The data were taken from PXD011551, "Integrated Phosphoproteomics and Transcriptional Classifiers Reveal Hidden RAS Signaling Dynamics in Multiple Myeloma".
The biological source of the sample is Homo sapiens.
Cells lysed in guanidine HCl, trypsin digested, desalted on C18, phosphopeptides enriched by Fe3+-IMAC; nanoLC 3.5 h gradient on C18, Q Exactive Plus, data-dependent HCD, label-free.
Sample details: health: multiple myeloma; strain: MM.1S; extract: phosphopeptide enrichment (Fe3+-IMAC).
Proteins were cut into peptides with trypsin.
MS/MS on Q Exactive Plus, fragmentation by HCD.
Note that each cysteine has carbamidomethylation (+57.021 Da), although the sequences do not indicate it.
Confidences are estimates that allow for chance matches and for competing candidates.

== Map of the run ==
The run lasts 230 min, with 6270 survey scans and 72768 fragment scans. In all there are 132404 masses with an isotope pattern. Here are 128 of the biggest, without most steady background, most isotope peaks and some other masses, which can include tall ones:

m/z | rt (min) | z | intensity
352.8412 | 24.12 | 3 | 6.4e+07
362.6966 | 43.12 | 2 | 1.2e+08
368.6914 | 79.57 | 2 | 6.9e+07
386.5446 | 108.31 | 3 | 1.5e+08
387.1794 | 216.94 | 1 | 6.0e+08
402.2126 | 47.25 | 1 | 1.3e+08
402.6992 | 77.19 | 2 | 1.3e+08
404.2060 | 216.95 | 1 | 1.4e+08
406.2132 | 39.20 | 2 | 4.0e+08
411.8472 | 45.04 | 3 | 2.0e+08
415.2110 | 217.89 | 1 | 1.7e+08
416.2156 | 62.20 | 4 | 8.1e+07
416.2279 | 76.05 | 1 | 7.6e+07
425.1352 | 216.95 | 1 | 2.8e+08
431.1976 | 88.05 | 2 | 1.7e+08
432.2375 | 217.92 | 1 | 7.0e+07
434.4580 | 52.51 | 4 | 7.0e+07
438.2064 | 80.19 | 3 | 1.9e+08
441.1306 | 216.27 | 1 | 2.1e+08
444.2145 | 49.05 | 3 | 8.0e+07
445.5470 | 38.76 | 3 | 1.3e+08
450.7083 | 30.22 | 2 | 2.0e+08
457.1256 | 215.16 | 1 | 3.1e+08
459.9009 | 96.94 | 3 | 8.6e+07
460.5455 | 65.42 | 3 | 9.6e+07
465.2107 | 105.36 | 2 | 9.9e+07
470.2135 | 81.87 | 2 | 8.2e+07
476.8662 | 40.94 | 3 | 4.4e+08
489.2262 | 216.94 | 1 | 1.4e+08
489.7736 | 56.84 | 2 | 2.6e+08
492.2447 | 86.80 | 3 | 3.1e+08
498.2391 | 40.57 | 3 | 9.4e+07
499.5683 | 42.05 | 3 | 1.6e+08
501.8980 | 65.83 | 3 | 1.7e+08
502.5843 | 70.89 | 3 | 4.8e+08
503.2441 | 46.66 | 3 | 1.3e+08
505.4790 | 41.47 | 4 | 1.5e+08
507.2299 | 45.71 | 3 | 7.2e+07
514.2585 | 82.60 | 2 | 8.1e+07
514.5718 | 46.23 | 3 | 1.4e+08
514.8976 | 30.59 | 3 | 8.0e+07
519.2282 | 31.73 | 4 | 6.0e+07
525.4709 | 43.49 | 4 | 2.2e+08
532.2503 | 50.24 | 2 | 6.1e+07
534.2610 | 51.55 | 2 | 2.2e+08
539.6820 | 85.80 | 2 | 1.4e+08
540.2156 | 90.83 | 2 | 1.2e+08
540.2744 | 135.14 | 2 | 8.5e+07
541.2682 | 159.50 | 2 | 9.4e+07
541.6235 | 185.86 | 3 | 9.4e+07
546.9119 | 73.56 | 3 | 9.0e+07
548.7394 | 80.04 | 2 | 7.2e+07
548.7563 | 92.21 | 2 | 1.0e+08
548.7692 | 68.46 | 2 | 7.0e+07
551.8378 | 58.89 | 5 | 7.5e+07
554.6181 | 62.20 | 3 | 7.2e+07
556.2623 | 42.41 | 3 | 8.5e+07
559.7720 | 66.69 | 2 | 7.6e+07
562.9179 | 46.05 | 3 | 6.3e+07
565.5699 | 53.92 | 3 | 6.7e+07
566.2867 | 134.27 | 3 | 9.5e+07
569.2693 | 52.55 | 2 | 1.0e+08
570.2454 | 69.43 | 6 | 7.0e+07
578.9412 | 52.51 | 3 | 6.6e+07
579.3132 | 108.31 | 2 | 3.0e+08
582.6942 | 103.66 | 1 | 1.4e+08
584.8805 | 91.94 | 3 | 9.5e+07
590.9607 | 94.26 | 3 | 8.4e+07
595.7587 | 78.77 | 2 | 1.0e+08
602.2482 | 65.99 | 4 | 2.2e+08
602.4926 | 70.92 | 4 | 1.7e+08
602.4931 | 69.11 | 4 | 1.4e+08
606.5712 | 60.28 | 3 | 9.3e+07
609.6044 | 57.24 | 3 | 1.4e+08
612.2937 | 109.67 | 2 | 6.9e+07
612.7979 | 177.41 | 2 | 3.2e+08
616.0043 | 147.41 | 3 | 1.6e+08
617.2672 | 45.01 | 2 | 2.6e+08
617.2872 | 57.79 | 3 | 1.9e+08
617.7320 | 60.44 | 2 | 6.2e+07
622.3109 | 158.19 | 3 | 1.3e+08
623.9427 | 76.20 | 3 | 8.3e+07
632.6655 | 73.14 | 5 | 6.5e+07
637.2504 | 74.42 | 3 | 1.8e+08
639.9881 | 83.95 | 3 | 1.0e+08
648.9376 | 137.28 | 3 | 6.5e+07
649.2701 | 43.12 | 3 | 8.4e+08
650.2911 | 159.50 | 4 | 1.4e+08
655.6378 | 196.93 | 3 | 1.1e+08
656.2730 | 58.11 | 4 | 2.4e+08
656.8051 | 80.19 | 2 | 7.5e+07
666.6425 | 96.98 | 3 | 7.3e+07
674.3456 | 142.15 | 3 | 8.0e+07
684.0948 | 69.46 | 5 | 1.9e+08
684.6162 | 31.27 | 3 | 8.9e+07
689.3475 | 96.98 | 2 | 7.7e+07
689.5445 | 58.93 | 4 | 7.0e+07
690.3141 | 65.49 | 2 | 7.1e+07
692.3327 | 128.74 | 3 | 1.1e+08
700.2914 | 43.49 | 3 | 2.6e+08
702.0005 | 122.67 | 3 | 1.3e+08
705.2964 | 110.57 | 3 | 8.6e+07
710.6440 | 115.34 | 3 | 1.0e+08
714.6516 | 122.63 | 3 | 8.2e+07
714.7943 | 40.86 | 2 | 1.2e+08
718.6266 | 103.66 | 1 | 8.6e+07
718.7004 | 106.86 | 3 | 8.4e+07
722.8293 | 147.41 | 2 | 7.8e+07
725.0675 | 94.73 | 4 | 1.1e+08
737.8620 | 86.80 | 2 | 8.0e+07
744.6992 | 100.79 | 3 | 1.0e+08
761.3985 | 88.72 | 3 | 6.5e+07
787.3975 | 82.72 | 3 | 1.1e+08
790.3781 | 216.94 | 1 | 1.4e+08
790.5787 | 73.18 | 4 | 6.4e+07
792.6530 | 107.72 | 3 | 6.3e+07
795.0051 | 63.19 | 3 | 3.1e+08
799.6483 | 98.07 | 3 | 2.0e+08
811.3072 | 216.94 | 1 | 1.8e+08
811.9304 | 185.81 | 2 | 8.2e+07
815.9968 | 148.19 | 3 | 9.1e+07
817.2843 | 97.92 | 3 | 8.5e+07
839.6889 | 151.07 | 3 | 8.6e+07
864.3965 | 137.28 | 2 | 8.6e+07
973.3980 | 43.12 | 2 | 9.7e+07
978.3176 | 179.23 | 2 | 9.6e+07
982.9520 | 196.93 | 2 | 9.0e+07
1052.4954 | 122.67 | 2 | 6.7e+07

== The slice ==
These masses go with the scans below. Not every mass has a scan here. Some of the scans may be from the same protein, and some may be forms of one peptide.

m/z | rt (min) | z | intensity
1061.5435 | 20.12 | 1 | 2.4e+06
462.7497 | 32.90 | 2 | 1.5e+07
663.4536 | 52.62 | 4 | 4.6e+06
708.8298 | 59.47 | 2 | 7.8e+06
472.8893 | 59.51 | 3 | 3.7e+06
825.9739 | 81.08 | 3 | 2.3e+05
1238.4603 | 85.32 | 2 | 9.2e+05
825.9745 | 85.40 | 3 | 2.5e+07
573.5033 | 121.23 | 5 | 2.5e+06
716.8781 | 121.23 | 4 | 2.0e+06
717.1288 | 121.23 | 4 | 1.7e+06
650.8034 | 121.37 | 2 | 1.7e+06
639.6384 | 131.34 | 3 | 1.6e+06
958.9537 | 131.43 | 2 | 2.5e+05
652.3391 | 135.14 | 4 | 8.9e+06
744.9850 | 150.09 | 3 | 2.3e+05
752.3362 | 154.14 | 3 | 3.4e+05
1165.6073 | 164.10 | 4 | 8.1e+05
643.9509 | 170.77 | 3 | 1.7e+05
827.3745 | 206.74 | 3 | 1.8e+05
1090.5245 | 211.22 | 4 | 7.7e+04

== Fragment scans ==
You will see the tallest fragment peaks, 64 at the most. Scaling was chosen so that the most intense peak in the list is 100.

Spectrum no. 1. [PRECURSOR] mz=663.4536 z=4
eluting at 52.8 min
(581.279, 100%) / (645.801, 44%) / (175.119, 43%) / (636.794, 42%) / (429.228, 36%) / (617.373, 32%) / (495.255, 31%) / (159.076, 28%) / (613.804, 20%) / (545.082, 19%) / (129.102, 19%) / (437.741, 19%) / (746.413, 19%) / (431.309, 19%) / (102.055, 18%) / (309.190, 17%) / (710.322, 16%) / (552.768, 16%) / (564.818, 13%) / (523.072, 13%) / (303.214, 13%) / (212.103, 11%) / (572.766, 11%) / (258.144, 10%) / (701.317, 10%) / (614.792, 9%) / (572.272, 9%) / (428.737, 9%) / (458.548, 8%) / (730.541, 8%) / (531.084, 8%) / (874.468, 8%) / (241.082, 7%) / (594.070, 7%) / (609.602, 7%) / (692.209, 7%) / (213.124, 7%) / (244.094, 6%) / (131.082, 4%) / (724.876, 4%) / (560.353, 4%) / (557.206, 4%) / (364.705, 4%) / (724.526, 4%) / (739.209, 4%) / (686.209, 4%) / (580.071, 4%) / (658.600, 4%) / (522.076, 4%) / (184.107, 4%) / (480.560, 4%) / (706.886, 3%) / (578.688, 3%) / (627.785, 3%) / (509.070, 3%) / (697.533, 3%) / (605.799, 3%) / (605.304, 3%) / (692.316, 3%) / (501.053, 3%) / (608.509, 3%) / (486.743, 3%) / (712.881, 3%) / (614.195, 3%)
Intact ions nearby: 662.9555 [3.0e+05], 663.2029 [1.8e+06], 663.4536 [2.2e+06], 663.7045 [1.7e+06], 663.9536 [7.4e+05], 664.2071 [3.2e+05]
Rank 1: unidentified

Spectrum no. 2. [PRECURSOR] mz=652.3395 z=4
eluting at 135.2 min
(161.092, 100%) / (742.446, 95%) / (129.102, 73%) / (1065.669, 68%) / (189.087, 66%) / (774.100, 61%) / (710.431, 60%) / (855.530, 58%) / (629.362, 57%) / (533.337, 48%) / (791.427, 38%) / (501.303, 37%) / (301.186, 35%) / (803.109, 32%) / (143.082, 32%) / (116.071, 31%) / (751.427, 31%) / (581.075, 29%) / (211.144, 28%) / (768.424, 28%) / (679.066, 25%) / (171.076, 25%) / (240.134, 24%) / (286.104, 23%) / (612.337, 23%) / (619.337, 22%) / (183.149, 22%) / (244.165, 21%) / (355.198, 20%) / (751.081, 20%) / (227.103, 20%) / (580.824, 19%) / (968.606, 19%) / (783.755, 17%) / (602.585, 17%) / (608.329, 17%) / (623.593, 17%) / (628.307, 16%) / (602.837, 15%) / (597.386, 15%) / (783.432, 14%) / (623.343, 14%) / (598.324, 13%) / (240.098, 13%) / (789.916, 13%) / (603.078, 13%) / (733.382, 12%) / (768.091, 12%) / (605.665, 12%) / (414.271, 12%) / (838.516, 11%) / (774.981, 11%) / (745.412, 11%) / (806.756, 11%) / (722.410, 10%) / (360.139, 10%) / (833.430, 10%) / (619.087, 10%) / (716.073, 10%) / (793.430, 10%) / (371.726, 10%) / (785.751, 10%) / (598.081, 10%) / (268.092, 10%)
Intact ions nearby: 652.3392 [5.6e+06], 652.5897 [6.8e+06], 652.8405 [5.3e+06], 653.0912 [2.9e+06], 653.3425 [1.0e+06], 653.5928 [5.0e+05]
Rank 1: TSSS(ph)ETEEKKPEKPLILQSLGPK
Assignment confidence: 0.40
Runners-up: TSS(ph)SETEEKKPEKPLILQSLGPK, 0.25; TSSSET(ph)EEKKPEKPLILQSLGPK, 0.25; TS(ph)SSETEEKKPEKPLILQSLGPK, 0.05
The peaks do not settle the modification site.
From: CD2-associated protein (CD2AP, Q9Y5K6)
Ions assigned, assuming the first:
y2 244.165
y3 301.186
y4 414.271
y5 501.303
y6 629.362
y7 742.446
y7++ 371.726
y8 855.530
y9 968.606
y10 1065.669
y10++ 533.337
y11++ 597.386
y13++ 710.431
y18+++ 679.066
y21+++ 806.756
b2 189.087
y1-H2O 129.102
y6-NH3 612.337
b2-H2O 171.076
a2 161.092
internal PL-CO 183.149
internal PL 211.144
internal PE 227.103
internal KPE 355.198
internal ETE 360.139

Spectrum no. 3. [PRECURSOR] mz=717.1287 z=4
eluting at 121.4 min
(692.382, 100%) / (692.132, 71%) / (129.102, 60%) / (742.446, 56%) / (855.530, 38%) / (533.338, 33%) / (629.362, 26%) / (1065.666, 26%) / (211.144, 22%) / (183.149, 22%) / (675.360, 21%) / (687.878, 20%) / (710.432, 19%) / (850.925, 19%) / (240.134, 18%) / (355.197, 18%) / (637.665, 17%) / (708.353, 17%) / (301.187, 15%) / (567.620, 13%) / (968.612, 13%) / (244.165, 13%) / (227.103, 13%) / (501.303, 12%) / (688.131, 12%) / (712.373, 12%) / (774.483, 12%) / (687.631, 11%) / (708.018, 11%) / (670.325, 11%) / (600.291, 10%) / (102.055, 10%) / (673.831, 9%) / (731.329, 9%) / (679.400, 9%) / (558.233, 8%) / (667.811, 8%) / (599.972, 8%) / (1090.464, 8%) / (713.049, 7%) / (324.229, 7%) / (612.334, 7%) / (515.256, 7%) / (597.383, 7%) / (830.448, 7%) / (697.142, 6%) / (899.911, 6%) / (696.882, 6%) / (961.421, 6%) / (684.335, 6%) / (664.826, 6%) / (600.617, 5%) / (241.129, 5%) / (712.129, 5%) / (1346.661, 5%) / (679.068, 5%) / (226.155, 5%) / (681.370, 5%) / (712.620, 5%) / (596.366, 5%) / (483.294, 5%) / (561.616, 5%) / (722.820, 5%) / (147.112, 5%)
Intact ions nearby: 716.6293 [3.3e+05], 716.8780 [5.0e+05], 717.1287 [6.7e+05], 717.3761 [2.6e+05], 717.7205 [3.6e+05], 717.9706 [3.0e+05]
Rank 1: TRTS(ph)SSETEEKKPEKPLILQSLGPK with an M+2 precursor
Assignment confidence: 0.25
Runners-up: TRTSS(ph)SETEEKKPEKPLILQSLGPK with an M+2 precursor, 0.25; TRTSSS(ph)ETEEKKPEKPLILQSLGPK with an M+2 precursor, 0.15; T(ph)RTSSSETEEKKPEKPLILQSLGPK with an M+2 precursor, 0.10
The peaks do not settle the modification site.
From: CD2-associated protein (CD2AP, Q9Y5K6), if the peptide is right
Ions assigned, assuming the first:
y1 147.112
y2 244.165
y3 301.187
y5 501.303
y6 629.362
y7 742.446
y8 855.530
y9 968.612
y10 1065.666
y10++ 533.338
y11++ 597.383
y13++ 710.432
y14++ 774.483
y18+++ 679.068
b12++ 722.820
b15++ 899.911
b17+++ 670.325
b18+++ 708.018
y1-H2O 129.102
y2-H2O 226.155
y5-H2O 483.294
y6-NH3 612.334
b2-NH3 241.129
b5-H3PO4 515.256
b7-H3PO4 731.329
b9-H3PO4 961.421
b10-H3PO4 1090.464
b12-H3PO4 1346.661
b12-H3PO4++ 673.831
b15-H3PO4++ 850.925
prec-H3PO4++++ 692.132
prec-H2O++++ 712.129
prec-NH3++++ 712.373
internal PL-CO 183.149
internal PL 211.144
internal PE 227.103
internal PLI 324.229
internal KPE 355.197
Imm-E 102.055
y18+++ iso1 679.400
prec-H3PO4++++ iso1 692.382
b18+++ iso1 708.353
prec-NH3++++ iso1 712.620

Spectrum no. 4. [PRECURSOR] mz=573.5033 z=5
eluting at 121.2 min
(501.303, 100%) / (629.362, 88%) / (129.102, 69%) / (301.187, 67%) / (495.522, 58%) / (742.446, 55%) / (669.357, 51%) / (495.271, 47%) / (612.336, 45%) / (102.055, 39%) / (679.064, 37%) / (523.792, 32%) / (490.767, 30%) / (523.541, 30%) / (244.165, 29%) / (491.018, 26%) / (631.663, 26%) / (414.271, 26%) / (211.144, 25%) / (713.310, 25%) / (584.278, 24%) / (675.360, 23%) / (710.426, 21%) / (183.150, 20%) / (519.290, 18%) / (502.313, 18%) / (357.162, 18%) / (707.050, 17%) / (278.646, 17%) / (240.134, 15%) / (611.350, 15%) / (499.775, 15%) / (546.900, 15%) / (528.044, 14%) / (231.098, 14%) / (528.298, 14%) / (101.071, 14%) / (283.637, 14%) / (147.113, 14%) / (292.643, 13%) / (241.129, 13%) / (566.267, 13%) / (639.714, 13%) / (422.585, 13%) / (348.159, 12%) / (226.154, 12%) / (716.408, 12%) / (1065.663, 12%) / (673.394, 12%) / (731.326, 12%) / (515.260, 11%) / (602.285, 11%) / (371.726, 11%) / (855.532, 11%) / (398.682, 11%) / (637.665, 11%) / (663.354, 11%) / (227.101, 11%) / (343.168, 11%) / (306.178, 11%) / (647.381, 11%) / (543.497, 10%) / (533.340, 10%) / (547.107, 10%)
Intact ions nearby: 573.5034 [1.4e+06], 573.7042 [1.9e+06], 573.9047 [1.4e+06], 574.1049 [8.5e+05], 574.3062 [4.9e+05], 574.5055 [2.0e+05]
Rank 1: TRTS(ph)SSETEEKKPEKPLILQSLGPK
Assignment confidence: 0.25
Runners-up: TRTSS(ph)SETEEKKPEKPLILQSLGPK, 0.25; TRTSSS(ph)ETEEKKPEKPLILQSLGPK, 0.20; TRT(ph)SSSETEEKKPEKPLILQSLGPK, 0.10
The peaks do not settle the modification site.
From: CD2-associated protein (CD2AP, Q9Y5K6), if the peptide is right
Ions assigned, assuming the first:
y1 147.113
y2 244.165
y3 301.187
y4 414.271
y5 501.303
y6 629.362
y7 742.446
y7++ 371.726
y8 855.532
y10 1065.663
y10++ 533.340
y13++ 710.426
y18+++ 679.064
y1-H2O 129.102
y2-H2O 226.154
y6-H2O 611.350
y6-NH3 612.336
y6-H2O++ 306.178
b2-NH3 241.129
b5-H3PO4 515.260
b6-H3PO4 602.285
b7-H3PO4 731.326
Imm-Q 101.071
Imm-E 102.055

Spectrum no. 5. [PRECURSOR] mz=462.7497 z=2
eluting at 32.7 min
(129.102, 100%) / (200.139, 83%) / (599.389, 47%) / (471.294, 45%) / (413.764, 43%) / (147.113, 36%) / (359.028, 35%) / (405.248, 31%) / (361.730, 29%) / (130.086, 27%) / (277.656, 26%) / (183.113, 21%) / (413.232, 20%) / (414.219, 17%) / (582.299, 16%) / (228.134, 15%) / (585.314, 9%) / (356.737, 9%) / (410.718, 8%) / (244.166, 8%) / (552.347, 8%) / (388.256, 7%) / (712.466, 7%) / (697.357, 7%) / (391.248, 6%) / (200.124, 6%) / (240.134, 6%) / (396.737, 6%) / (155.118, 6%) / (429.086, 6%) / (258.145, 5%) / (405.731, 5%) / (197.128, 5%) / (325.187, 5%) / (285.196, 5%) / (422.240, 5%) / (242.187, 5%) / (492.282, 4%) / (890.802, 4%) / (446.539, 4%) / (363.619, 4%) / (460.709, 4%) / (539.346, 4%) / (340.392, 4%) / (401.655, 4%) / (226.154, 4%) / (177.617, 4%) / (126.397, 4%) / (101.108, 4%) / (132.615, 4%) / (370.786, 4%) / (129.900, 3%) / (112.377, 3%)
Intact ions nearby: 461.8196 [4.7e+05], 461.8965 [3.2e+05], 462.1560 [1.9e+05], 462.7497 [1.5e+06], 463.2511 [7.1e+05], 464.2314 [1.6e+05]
Rank 1: KLYEM(ox)PK
Assignment confidence: 0.35
From: DDB1- and CUL4-associated factor 17 (DCAF17, Q5H9S7), if the peptide is right
Ions assigned:
y1 147.113
y2 244.166
b2 242.187
b3 405.248
y1-H2O 129.102
y1-NH3 130.086
y2-H2O 226.154
a1 101.108

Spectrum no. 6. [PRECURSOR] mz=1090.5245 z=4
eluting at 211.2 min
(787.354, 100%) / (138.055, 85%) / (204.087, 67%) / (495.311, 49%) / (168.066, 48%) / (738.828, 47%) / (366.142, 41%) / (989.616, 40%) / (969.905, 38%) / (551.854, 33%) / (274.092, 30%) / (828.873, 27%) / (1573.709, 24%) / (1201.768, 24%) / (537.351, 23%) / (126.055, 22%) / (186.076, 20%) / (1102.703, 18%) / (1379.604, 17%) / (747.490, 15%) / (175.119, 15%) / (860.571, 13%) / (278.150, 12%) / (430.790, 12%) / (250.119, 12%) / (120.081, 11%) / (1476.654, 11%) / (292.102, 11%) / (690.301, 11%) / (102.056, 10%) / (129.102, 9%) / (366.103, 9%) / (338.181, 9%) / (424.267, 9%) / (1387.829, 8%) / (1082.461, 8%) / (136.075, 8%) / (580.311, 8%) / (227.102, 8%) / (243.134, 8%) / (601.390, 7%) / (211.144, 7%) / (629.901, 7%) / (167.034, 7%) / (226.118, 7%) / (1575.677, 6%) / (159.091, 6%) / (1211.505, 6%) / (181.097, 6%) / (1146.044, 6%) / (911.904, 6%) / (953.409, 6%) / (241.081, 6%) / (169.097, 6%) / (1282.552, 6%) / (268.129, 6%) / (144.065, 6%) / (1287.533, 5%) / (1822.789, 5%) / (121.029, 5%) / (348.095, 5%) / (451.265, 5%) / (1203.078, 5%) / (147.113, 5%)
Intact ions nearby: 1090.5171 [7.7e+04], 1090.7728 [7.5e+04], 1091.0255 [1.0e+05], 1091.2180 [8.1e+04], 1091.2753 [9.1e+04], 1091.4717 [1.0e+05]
Rank 1: RPAVLPLLELVGESGNNTSTDGSLPST(ph)PPPAEEEEDELYR
Assignment confidence: 0.90
From: Induced myeloid leukemia cell differentiation protein Mcl-1 (MCL1, Q07820)
Ions assigned:
y1 175.119
y2 338.181
y3 451.265
y4 580.311
y7 953.409
y8 1082.461
y9 1211.505
y10 1282.552
y11 1379.604
y11++ 690.301
y12 1476.654
y12++ 738.828
y13 1573.709
y13++ 787.354
y16++ 969.905
b4 424.267
b5 537.351
b7 747.490
b8 860.571
b8++ 430.790
b9 989.616
b9++ 495.311
b10 1102.703
b10++ 551.854
b11 1201.768
b11++ 601.390
b12++ 629.901
b13 1387.829
y14-H3PO4++ 828.873
internal PA 169.097
internal LP 211.144
internal LE 243.134
internal PST(ph)-H2O 348.095
internal PST(ph) 366.103
Imm-E 102.056
Imm-Y 136.075

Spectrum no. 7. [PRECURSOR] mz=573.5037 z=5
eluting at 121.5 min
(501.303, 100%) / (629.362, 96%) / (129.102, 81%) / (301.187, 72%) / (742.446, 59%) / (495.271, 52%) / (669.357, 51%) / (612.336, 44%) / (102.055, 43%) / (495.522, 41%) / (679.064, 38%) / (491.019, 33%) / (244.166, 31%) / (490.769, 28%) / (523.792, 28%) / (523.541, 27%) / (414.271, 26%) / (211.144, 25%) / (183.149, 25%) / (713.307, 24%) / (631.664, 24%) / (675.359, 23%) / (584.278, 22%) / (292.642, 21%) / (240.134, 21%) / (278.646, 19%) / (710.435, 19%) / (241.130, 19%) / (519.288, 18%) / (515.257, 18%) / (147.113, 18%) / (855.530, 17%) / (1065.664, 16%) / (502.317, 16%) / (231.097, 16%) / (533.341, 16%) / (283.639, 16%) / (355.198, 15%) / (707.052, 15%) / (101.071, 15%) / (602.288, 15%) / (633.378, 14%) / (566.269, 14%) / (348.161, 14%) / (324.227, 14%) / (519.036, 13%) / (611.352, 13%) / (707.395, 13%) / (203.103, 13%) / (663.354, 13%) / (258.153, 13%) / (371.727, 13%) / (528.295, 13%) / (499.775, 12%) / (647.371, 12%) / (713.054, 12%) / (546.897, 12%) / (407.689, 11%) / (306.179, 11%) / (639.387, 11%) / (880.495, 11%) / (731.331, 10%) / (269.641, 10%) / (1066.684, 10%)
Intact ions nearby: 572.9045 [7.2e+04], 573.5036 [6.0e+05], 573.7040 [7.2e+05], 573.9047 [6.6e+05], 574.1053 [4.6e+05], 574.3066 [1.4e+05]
Rank 1: TRTS(ph)SSETEEKKPEKPLILQSLGPK
Assignment confidence: 0.30
Runners-up: TRTSS(ph)SETEEKKPEKPLILQSLGPK, 0.25; TRT(ph)SSSETEEKKPEKPLILQSLGPK, 0.15; TRTSSS(ph)ETEEKKPEKPLILQSLGPK, 0.15
The peaks do not settle the modification site.
From: CD2-associated protein (CD2AP, Q9Y5K6)
Ions assigned, assuming the first:
y1 147.113
y2 244.166
y3 301.187
y4 414.271
y5 501.303
y6 629.362
y7 742.446
y7++ 371.727
y8 855.530
y10 1065.664
y10++ 533.341
y13++ 710.435
y18+++ 679.064
b2 258.153
y1-H2O 129.102
y6-H2O 611.352
y6-NH3 612.336
y6-H2O++ 306.179
b2-NH3 241.130
b5-H3PO4 515.257
b6-H3PO4 602.288
b7-H3PO4 731.331
internal PL-CO 183.149
internal ET-CO 203.103
internal PL 211.144
internal ET 231.097
internal PLI 324.227
internal KPE 355.198
Imm-Q 101.071
Imm-E 102.055

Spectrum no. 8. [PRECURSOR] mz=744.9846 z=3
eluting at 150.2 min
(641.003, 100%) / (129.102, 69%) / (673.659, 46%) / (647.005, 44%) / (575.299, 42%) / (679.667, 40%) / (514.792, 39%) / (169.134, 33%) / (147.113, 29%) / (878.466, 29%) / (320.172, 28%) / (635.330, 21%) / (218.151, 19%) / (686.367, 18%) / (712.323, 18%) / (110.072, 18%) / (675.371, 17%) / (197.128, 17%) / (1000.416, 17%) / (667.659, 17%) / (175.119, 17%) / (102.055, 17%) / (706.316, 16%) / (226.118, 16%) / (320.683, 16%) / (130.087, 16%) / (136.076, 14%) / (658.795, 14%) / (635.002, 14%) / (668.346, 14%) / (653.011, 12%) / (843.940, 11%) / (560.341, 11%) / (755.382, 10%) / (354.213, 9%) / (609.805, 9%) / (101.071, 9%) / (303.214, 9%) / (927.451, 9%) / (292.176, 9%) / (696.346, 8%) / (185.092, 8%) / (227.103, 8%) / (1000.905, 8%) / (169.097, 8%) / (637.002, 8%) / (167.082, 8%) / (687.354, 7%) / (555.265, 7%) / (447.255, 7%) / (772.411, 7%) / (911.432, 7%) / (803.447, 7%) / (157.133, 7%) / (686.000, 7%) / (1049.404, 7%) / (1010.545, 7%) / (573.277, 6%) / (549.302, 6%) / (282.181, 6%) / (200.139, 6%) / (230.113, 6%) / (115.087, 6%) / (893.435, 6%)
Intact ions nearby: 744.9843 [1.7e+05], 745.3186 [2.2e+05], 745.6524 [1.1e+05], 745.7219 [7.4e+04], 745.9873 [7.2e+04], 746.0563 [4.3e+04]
Rank 1: RYPSS(ph)IS(ph)SS(ph)PQKDLTQAK
Assignment confidence: 0.25
Runners-up: RYPSS(ph)ISS(ph)S(ph)PQKDLTQAK, 0.25; RYPS(ph)SIS(ph)SS(ph)PQKDLTQAK, 0.20; RYPS(ph)SISS(ph)S(ph)PQKDLTQAK, 0.15
The peaks do not settle the modification site.
From: Ubiquitin-associated protein 2-like (UBAP2L, Q14157)
Ions assigned, assuming the first:
y1 147.113
y2 218.151
y4 447.255
y5 560.341
y6 675.371
y9++ 514.792
b2 320.172
y1-H2O 129.102
y1-NH3 130.087
y2-H2O 200.139
y10-H3PO4++ 549.302
b5-H3PO4 573.277
b6-H3PO4 686.367
a2 292.176
prec-H3PO4+++ 712.323
internal PQK 354.213
Imm-Q 101.071
Imm-Y 136.076

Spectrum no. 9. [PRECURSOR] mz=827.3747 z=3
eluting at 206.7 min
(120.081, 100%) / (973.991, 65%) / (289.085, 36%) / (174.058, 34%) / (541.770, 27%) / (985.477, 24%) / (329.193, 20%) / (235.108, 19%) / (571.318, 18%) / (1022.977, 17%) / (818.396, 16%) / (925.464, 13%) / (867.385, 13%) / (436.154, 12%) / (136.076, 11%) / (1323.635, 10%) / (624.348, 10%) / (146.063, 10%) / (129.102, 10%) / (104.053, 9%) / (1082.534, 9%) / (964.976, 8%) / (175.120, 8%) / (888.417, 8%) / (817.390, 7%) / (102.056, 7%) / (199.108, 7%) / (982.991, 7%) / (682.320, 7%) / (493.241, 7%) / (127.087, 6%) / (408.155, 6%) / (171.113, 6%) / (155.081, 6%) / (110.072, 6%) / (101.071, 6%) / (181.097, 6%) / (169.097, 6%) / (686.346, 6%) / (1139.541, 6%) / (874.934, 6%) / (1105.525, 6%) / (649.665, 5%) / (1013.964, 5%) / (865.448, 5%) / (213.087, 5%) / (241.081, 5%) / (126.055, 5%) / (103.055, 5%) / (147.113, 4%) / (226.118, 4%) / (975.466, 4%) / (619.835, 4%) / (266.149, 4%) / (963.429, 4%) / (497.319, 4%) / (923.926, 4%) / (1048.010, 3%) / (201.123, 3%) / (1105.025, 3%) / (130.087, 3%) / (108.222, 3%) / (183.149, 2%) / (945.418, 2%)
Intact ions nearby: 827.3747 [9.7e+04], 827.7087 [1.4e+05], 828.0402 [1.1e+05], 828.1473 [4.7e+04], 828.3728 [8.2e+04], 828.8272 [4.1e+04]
Rank 1: (ac)-MDFPTISRS(ph)PSGPPAMDLEGPR
Assignment confidence: 0.85
Runners-up: (ac)-MDFPTIS(ph)RSPSGPPAMDLEGPR, 0.10
The peaks do not settle the modification site.
From: Amyloid-beta A4 precursor protein-binding family A member 3 (APBA3, O96018)
Ions assigned, assuming the first:
y1 175.120
y3 329.193
y5 571.318
y6 686.346
y7 817.390
y8 888.417
y9 985.477
y9++ 493.241
y10 1082.534
y10++ 541.770
y11 1139.541
y13 1323.635
y16++ 867.385
y17++ 923.926
y19++ 1022.977
y19+++ 682.320
b1 174.058
b2 289.085
b3 436.154
y16-H3PO4++ 818.396
y17-H3PO4++ 874.934
y18-H3PO4++ 925.464
y19-H3PO4++ 973.991
y19-H2O++ 1013.964
y21-H3PO4++ 1105.025
a1 146.063
a3 408.155
internal GP-CO 127.087
internal GP 155.081
internal PA 169.097
internal PT-CO 171.113
internal PT-H2O 181.097
internal PT 199.108
internal IS 201.123
internal PPA 266.149
Imm-E 102.056
Imm-M 104.053
Imm-F 120.081
y21-H3PO4++ iso1 1105.525

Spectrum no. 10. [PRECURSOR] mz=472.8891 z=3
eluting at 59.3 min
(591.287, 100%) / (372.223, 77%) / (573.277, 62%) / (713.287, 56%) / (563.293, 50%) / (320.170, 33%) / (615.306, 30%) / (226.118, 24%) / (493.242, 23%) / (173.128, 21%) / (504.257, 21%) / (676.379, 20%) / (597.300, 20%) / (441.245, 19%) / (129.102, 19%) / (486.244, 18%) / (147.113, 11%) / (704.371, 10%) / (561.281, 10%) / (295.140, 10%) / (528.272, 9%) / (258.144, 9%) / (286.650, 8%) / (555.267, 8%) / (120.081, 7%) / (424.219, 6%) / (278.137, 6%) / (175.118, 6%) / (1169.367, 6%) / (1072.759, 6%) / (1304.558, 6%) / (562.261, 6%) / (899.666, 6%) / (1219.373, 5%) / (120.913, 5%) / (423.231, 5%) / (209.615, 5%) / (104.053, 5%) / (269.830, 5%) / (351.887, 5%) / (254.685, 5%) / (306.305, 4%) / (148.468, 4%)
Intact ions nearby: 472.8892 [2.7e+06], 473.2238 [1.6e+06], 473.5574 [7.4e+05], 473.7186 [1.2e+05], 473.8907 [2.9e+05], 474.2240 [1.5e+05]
Rank 1: RYPSSISSS(ph)PQK
Assignment confidence: 0.90
Runners-up: RYPSSISS(ph)SPQK, 0.05
The peaks do not settle the modification site.
From: Ubiquitin-associated protein 2-like (UBAP2L, Q14157)
Ions assigned, assuming the first:
y1 147.113
y3 372.223
y6 713.287
b2 320.170
b4 504.257
b5 591.287
b6 704.371
y1-H2O 129.102
y2-NH3 258.144
y4-H3PO4 441.245
y5-H3PO4 528.272
y6-H3PO4 615.306
b4-H2O 486.244
b5-H2O 573.277
a5 563.293
a6 676.379
internal PQ 226.118

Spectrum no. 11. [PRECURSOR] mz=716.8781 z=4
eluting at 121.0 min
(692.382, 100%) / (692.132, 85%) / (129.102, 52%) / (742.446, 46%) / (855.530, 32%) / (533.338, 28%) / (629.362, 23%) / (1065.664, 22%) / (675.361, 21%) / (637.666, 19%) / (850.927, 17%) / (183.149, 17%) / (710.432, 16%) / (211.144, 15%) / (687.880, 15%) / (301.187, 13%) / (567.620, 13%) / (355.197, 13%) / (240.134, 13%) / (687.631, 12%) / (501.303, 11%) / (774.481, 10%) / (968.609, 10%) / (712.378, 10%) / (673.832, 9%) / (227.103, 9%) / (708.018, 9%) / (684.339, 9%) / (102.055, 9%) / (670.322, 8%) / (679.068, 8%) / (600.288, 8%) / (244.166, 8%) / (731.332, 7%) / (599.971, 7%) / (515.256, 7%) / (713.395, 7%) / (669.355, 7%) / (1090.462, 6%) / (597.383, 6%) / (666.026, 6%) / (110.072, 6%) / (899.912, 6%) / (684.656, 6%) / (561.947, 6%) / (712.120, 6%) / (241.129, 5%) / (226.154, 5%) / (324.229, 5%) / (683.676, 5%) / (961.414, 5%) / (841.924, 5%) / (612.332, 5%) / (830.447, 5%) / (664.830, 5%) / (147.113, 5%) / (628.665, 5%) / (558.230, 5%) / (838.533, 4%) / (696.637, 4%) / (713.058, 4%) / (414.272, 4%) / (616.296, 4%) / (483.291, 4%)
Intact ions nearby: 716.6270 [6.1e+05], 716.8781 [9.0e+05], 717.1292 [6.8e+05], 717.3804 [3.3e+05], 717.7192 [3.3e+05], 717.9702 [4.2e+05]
Rank 1: TRTS(ph)SSETEEKKPEKPLILQSLGPK with an M+1 precursor
Assignment confidence: 0.25
Runners-up: TRTSS(ph)SETEEKKPEKPLILQSLGPK with an M+1 precursor, 0.25; TRTSSS(ph)ETEEKKPEKPLILQSLGPK with an M+1 precursor, 0.15; T(ph)RTSSSETEEKKPEKPLILQSLGPK with an M+1 precursor, 0.10
The peaks do not settle the modification site.
From: CD2-associated protein (CD2AP, Q9Y5K6), if the peptide is right
Ions assigned, assuming the first:
y1 147.113
y2 244.166
y3 301.187
y4 414.272
y5 501.303
y6 629.362
y7 742.446
y8 855.530
y9 968.609
y10 1065.664
y10++ 533.338
y11++ 597.383
y13++ 710.432
y14++ 774.481
y15++ 838.533
y18+++ 679.068
b15++ 899.912
b17+++ 670.322
b18+++ 708.018
y1-H2O 129.102
y2-H2O 226.154
y5-H2O 483.291
y6-NH3 612.332
b2-NH3 241.129
b5-H3PO4 515.256
b7-H3PO4 731.332
b9-H3PO4 961.414
b10-H3PO4 1090.462
b12-H3PO4++ 673.832
b15-H3PO4++ 850.927
prec-H3PO4++++ 692.132
prec-H2O++++ 712.120
internal PL-CO 183.149
internal PL 211.144
internal PE 227.103
internal PLI 324.229
internal KPE 355.197
Imm-E 102.055
prec-H3PO4++++ iso1 692.382

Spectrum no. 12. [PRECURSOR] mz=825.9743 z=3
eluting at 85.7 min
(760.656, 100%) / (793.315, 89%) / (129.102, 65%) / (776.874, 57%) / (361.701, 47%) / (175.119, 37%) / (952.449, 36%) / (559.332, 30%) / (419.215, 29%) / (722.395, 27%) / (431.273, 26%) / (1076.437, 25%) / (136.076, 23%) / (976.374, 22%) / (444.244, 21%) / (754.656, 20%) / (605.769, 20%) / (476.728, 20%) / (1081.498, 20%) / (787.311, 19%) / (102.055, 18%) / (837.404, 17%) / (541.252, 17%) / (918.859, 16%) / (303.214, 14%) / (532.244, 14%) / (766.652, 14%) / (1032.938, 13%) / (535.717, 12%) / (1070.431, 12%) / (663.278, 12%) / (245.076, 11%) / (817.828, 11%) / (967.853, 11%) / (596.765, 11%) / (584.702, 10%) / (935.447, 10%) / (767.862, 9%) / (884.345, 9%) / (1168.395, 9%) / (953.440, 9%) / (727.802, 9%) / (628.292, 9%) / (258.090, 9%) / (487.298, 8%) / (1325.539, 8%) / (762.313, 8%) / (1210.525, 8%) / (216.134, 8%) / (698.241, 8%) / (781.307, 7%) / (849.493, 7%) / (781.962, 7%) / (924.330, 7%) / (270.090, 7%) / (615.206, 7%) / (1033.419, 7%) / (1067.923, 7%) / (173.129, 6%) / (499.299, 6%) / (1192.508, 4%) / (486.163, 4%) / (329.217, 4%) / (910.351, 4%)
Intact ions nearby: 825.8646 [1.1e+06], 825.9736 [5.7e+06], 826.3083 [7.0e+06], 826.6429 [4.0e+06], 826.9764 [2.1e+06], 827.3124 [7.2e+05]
Rank 1: KSLDS(ph)DES(ph)EDEEDDYQQKR
Assignment confidence: 0.99
From: 28 kDa heat- and acid-stable phosphoprotein (PDAP1, Q13442)
Ions assigned:
y1 175.119
y2 303.214
y3 431.273
y4 559.332
y5 722.395
y5++ 361.701
y6++ 419.215
y7 952.449
y7++ 476.728
y8 1081.498
y8++ 541.252
y9 1210.525
y9++ 605.769
y10++ 663.278
y11++ 727.802
b2 216.134
b3 329.217
b4 444.244
y8-H2O++ 532.244
y9-H2O 1192.508
y9-H2O++ 596.765
y12-H3PO4++ 762.313
y14-H3PO4++ 884.345
y15-H3PO4++ 967.853
b6-H3PO4 628.292
b8-H3PO4 924.330
b10-H3PO4 1168.395
b10-H3PO4++ 584.702
prec-H3PO4+++ 793.315
internal DE 245.076
Imm-E 102.055
Imm-Y 136.076

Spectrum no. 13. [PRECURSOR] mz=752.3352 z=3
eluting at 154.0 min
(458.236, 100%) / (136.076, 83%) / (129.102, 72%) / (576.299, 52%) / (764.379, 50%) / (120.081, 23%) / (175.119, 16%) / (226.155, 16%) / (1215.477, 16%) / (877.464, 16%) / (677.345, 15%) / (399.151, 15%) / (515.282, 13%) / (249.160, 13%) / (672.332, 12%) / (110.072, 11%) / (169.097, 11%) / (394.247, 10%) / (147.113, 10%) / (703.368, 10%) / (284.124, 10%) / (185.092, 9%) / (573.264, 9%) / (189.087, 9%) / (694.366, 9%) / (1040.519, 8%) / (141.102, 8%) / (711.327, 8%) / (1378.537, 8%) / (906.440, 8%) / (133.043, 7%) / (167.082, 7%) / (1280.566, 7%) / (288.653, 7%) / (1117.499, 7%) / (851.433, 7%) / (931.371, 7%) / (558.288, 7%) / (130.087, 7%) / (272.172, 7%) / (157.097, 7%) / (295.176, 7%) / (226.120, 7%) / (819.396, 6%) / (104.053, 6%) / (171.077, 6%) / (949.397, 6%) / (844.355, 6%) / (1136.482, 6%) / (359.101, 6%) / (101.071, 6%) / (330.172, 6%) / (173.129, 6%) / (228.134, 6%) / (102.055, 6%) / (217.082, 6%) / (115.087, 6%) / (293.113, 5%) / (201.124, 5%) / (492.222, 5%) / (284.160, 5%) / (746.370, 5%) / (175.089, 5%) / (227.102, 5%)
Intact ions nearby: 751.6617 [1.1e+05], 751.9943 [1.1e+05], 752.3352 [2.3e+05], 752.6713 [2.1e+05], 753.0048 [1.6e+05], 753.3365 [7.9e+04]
Rank 1: DTCYS(ph)PKPSVYLSTPSSASK
Assignment confidence: 0.70
Runners-up: DTCYSPKPS(ph)VYLSTPSSASK, 0.15
The peaks do not settle the modification site.
From: CD2-associated protein (CD2AP, Q9Y5K6)
Ions assigned, assuming the first:
y1 147.113
y6 576.299
y6++ 288.653
y7 677.345
y8 764.379
y9 877.464
y10 1040.519
b2 217.082
b10 1215.477
b11 1378.537
y1-H2O 129.102
y1-NH3 130.087
y6-H2O 558.288
y7-H2O++ 330.172
y8-H2O 746.370
b3-H2O 359.101
b10-H3PO4 1117.499
b11-H3PO4 1280.566
a2 189.087
internal PSV 284.160
Imm-C(cam) 133.043
Imm-Y 136.076

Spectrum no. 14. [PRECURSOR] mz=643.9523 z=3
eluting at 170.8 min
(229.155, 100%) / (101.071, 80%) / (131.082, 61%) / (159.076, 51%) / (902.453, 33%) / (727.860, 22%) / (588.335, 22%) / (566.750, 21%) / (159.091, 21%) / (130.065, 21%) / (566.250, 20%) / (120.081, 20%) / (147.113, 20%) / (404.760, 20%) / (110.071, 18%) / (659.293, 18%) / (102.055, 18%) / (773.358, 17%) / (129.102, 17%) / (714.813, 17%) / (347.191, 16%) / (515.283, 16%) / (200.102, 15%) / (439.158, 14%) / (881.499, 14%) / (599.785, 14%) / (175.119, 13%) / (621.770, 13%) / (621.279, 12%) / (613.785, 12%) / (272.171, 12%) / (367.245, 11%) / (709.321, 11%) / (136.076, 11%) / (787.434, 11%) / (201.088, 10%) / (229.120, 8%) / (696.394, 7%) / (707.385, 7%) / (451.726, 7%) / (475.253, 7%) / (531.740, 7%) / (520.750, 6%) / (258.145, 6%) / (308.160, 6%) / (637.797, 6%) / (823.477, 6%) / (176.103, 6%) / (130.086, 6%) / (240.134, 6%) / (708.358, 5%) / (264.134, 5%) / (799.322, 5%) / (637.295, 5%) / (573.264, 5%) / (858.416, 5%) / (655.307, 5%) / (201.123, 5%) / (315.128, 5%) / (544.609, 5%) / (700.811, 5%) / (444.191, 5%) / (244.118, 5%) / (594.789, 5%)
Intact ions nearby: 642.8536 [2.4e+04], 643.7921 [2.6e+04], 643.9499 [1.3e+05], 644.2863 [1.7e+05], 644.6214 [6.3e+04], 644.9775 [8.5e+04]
Rank 1: QYTS(ph)PEEIDAQLQAEK
Assignment confidence: 0.65
Runners-up: QY(ph)TSPEEIDAQLQAEK, 0.20; QYT(ph)SPEEIDAQLQAEK, 0.05
The peaks do not settle the modification site.
From: 28 kDa heat- and acid-stable phosphoprotein (PDAP1, Q13442)
Ions assigned, assuming the first:
y1 147.113
y3 347.191
y4 475.253
y5 588.335
y7 787.434
y8 902.453
y8++ 451.726
y1-H2O 129.102
y1-NH3 130.086
y2-H2O 258.145
y4-H2O++ 229.120
a1 101.071
a2 264.134
internal DAQ 315.128
Imm-E 102.055
Imm-Y 136.076

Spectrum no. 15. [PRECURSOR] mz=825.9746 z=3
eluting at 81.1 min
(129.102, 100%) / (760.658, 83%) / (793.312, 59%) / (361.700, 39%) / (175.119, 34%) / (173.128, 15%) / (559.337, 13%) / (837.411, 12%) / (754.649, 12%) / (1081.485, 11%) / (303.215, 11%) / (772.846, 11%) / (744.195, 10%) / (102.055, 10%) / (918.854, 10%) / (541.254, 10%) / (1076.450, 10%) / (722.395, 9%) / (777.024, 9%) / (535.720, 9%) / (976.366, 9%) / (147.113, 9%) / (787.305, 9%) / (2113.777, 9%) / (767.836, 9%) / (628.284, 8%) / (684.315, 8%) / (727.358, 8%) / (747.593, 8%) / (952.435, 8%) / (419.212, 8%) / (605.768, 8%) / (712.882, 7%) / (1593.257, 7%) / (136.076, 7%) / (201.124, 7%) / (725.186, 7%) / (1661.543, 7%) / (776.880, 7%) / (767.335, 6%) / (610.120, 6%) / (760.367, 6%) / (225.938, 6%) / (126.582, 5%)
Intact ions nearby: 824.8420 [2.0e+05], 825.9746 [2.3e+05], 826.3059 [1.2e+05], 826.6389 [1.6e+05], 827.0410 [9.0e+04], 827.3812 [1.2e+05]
Rank 1: KSLDS(ph)DES(ph)EDEEDDYQQKR
Assignment confidence: 0.45
Runners-up: KS(ph)LDSDES(ph)EDEEDDYQQKR, 0.40; KS(ph)LDS(ph)DESEDEEDDYQQKR, 0.10
The peaks do not settle the modification site.
From: 28 kDa heat- and acid-stable phosphoprotein (PDAP1, Q13442)
Ions assigned, assuming the first:
y1 175.119
y2 303.215
y4 559.337
y5 722.395
y5++ 361.700
y6 837.411
y6++ 419.212
y7 952.435
y8 1081.485
y8++ 541.254
y9++ 605.768
b6-H3PO4 628.284
prec-H3PO4+++ 793.312
Imm-E 102.055
Imm-Y 136.076

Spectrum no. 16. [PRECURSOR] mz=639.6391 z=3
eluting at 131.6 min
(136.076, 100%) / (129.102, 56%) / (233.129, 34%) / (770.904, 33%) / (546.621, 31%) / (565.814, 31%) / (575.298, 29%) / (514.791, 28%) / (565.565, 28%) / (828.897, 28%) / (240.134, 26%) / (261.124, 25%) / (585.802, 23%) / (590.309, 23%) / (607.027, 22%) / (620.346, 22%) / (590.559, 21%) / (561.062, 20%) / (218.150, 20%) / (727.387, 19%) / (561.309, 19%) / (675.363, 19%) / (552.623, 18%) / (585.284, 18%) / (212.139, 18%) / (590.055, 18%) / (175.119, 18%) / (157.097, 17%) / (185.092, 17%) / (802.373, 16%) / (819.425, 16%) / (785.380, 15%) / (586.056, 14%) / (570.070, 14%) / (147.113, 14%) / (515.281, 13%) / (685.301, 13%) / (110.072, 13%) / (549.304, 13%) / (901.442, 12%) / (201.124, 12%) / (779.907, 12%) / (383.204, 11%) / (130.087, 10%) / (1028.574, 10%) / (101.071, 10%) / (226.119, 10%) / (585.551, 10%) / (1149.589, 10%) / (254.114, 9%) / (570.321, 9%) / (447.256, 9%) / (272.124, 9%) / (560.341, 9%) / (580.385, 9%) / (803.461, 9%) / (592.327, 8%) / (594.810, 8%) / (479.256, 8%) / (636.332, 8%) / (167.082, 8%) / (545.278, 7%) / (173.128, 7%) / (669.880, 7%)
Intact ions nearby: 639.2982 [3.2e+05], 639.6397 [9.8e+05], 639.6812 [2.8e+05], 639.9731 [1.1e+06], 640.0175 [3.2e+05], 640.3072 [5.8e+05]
Rank 1: YPSSISSS(ph)PQKDLTQAK
Assignment confidence: 0.85
Runners-up: YPSSIS(ph)SSPQKDLTQAK, 0.05; YPSSISS(ph)SPQKDLTQAK, 0.05
The peaks do not settle the modification site.
From: Ubiquitin-associated protein 2-like (UBAP2L, Q14157)
Ions assigned, assuming the first:
y1 147.113
y2 218.150
y4 447.256
y5 560.341
y6 675.363
y7 803.461
y9 1028.574
y9++ 514.791
y14++ 785.380
y15++ 828.897
y16+++ 585.284
b2 261.124
y1-H2O 129.102
y1-NH3 130.087
y2-NH3 201.124
y10-H3PO4++ 549.304
y12-H3PO4++ 636.332
y15-H3PO4++ 779.907
a2 233.129
internal PSS-H2O 254.114
internal PSS 272.124
Imm-Q 101.071
Imm-Y 136.076

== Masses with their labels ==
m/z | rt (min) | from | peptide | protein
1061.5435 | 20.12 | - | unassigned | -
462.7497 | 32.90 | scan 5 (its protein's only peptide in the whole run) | KLYEM(ox)PK (only a guess) | DCAF17, if the peptide is right (rests on one peptide)
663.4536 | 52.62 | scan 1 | unassigned | -
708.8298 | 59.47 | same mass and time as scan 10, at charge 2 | RYPSSISSS(ph)PQK (site uncertain) | UBAP2L
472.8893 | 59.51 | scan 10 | RYPSSISSS(ph)PQK (site uncertain) | UBAP2L
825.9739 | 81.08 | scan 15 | KSLDS(ph)DES(ph)EDEEDDYQQKR (site uncertain) | PDAP1
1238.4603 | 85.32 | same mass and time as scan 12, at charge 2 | KSLDS(ph)DES(ph)EDEEDDYQQKR | PDAP1
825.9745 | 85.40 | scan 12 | KSLDS(ph)DES(ph)EDEEDDYQQKR | PDAP1
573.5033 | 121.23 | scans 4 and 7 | TRTS(ph)SSETEEKKPEKPLILQSLGPK (site uncertain) | CD2AP
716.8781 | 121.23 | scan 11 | TRTS(ph)SSETEEKKPEKPLILQSLGPK with an M+1 precursor (only a guess) | CD2AP, if the peptide is right
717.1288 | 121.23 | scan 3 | TRTS(ph)SSETEEKKPEKPLILQSLGPK with an M+2 precursor (only a guess) | CD2AP, if the peptide is right
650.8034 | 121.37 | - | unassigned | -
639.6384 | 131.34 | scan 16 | YPSSISSS(ph)PQKDLTQAK (site uncertain) | UBAP2L
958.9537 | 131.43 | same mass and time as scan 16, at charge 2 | YPSSISSS(ph)PQKDLTQAK (site uncertain) | UBAP2L
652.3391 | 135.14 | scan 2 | TSSS(ph)ETEEKKPEKPLILQSLGPK (site uncertain) | CD2AP
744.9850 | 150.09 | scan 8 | RYPSS(ph)IS(ph)SS(ph)PQKDLTQAK (site uncertain) | UBAP2L
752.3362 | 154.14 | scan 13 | DTCYS(ph)PKPSVYLSTPSSASK (site uncertain) | CD2AP
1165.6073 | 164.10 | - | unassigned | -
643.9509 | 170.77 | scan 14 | QYTS(ph)PEEIDAQLQAEK (site uncertain) | PDAP1
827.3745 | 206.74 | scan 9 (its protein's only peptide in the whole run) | (ac)-MDFPTISRS(ph)PSGPPAMDLEGPR (site uncertain) | APBA3 (rests on one peptide)
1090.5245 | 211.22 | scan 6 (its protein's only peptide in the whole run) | RPAVLPLLELVGESGNNTSTDGSLPST(ph)PPPAEEEEDELYR | MCL1 (rests on one peptide)

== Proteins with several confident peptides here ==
- Scans 2, 7 and 13: 3 peptides of CD2-associated protein (CD2AP, Q9Y5K6). These scans cover residues 229-253 and 538-557 of its 639 residues. Scans 3, 4 and 11 may belong here too.
- Scans 8, 10 and 16: 3 peptides of Ubiquitin-associated protein 2-like (UBAP2L, Q14157). These scans cover residues 601-618 of its 1087 residues.
- Scans 12, 14 and 15: 2 peptides of 28 kDa heat- and acid-stable phosphoprotein (PDAP1, Q13442). These scans cover residues 16-31 and 56-74 of its 181 residues.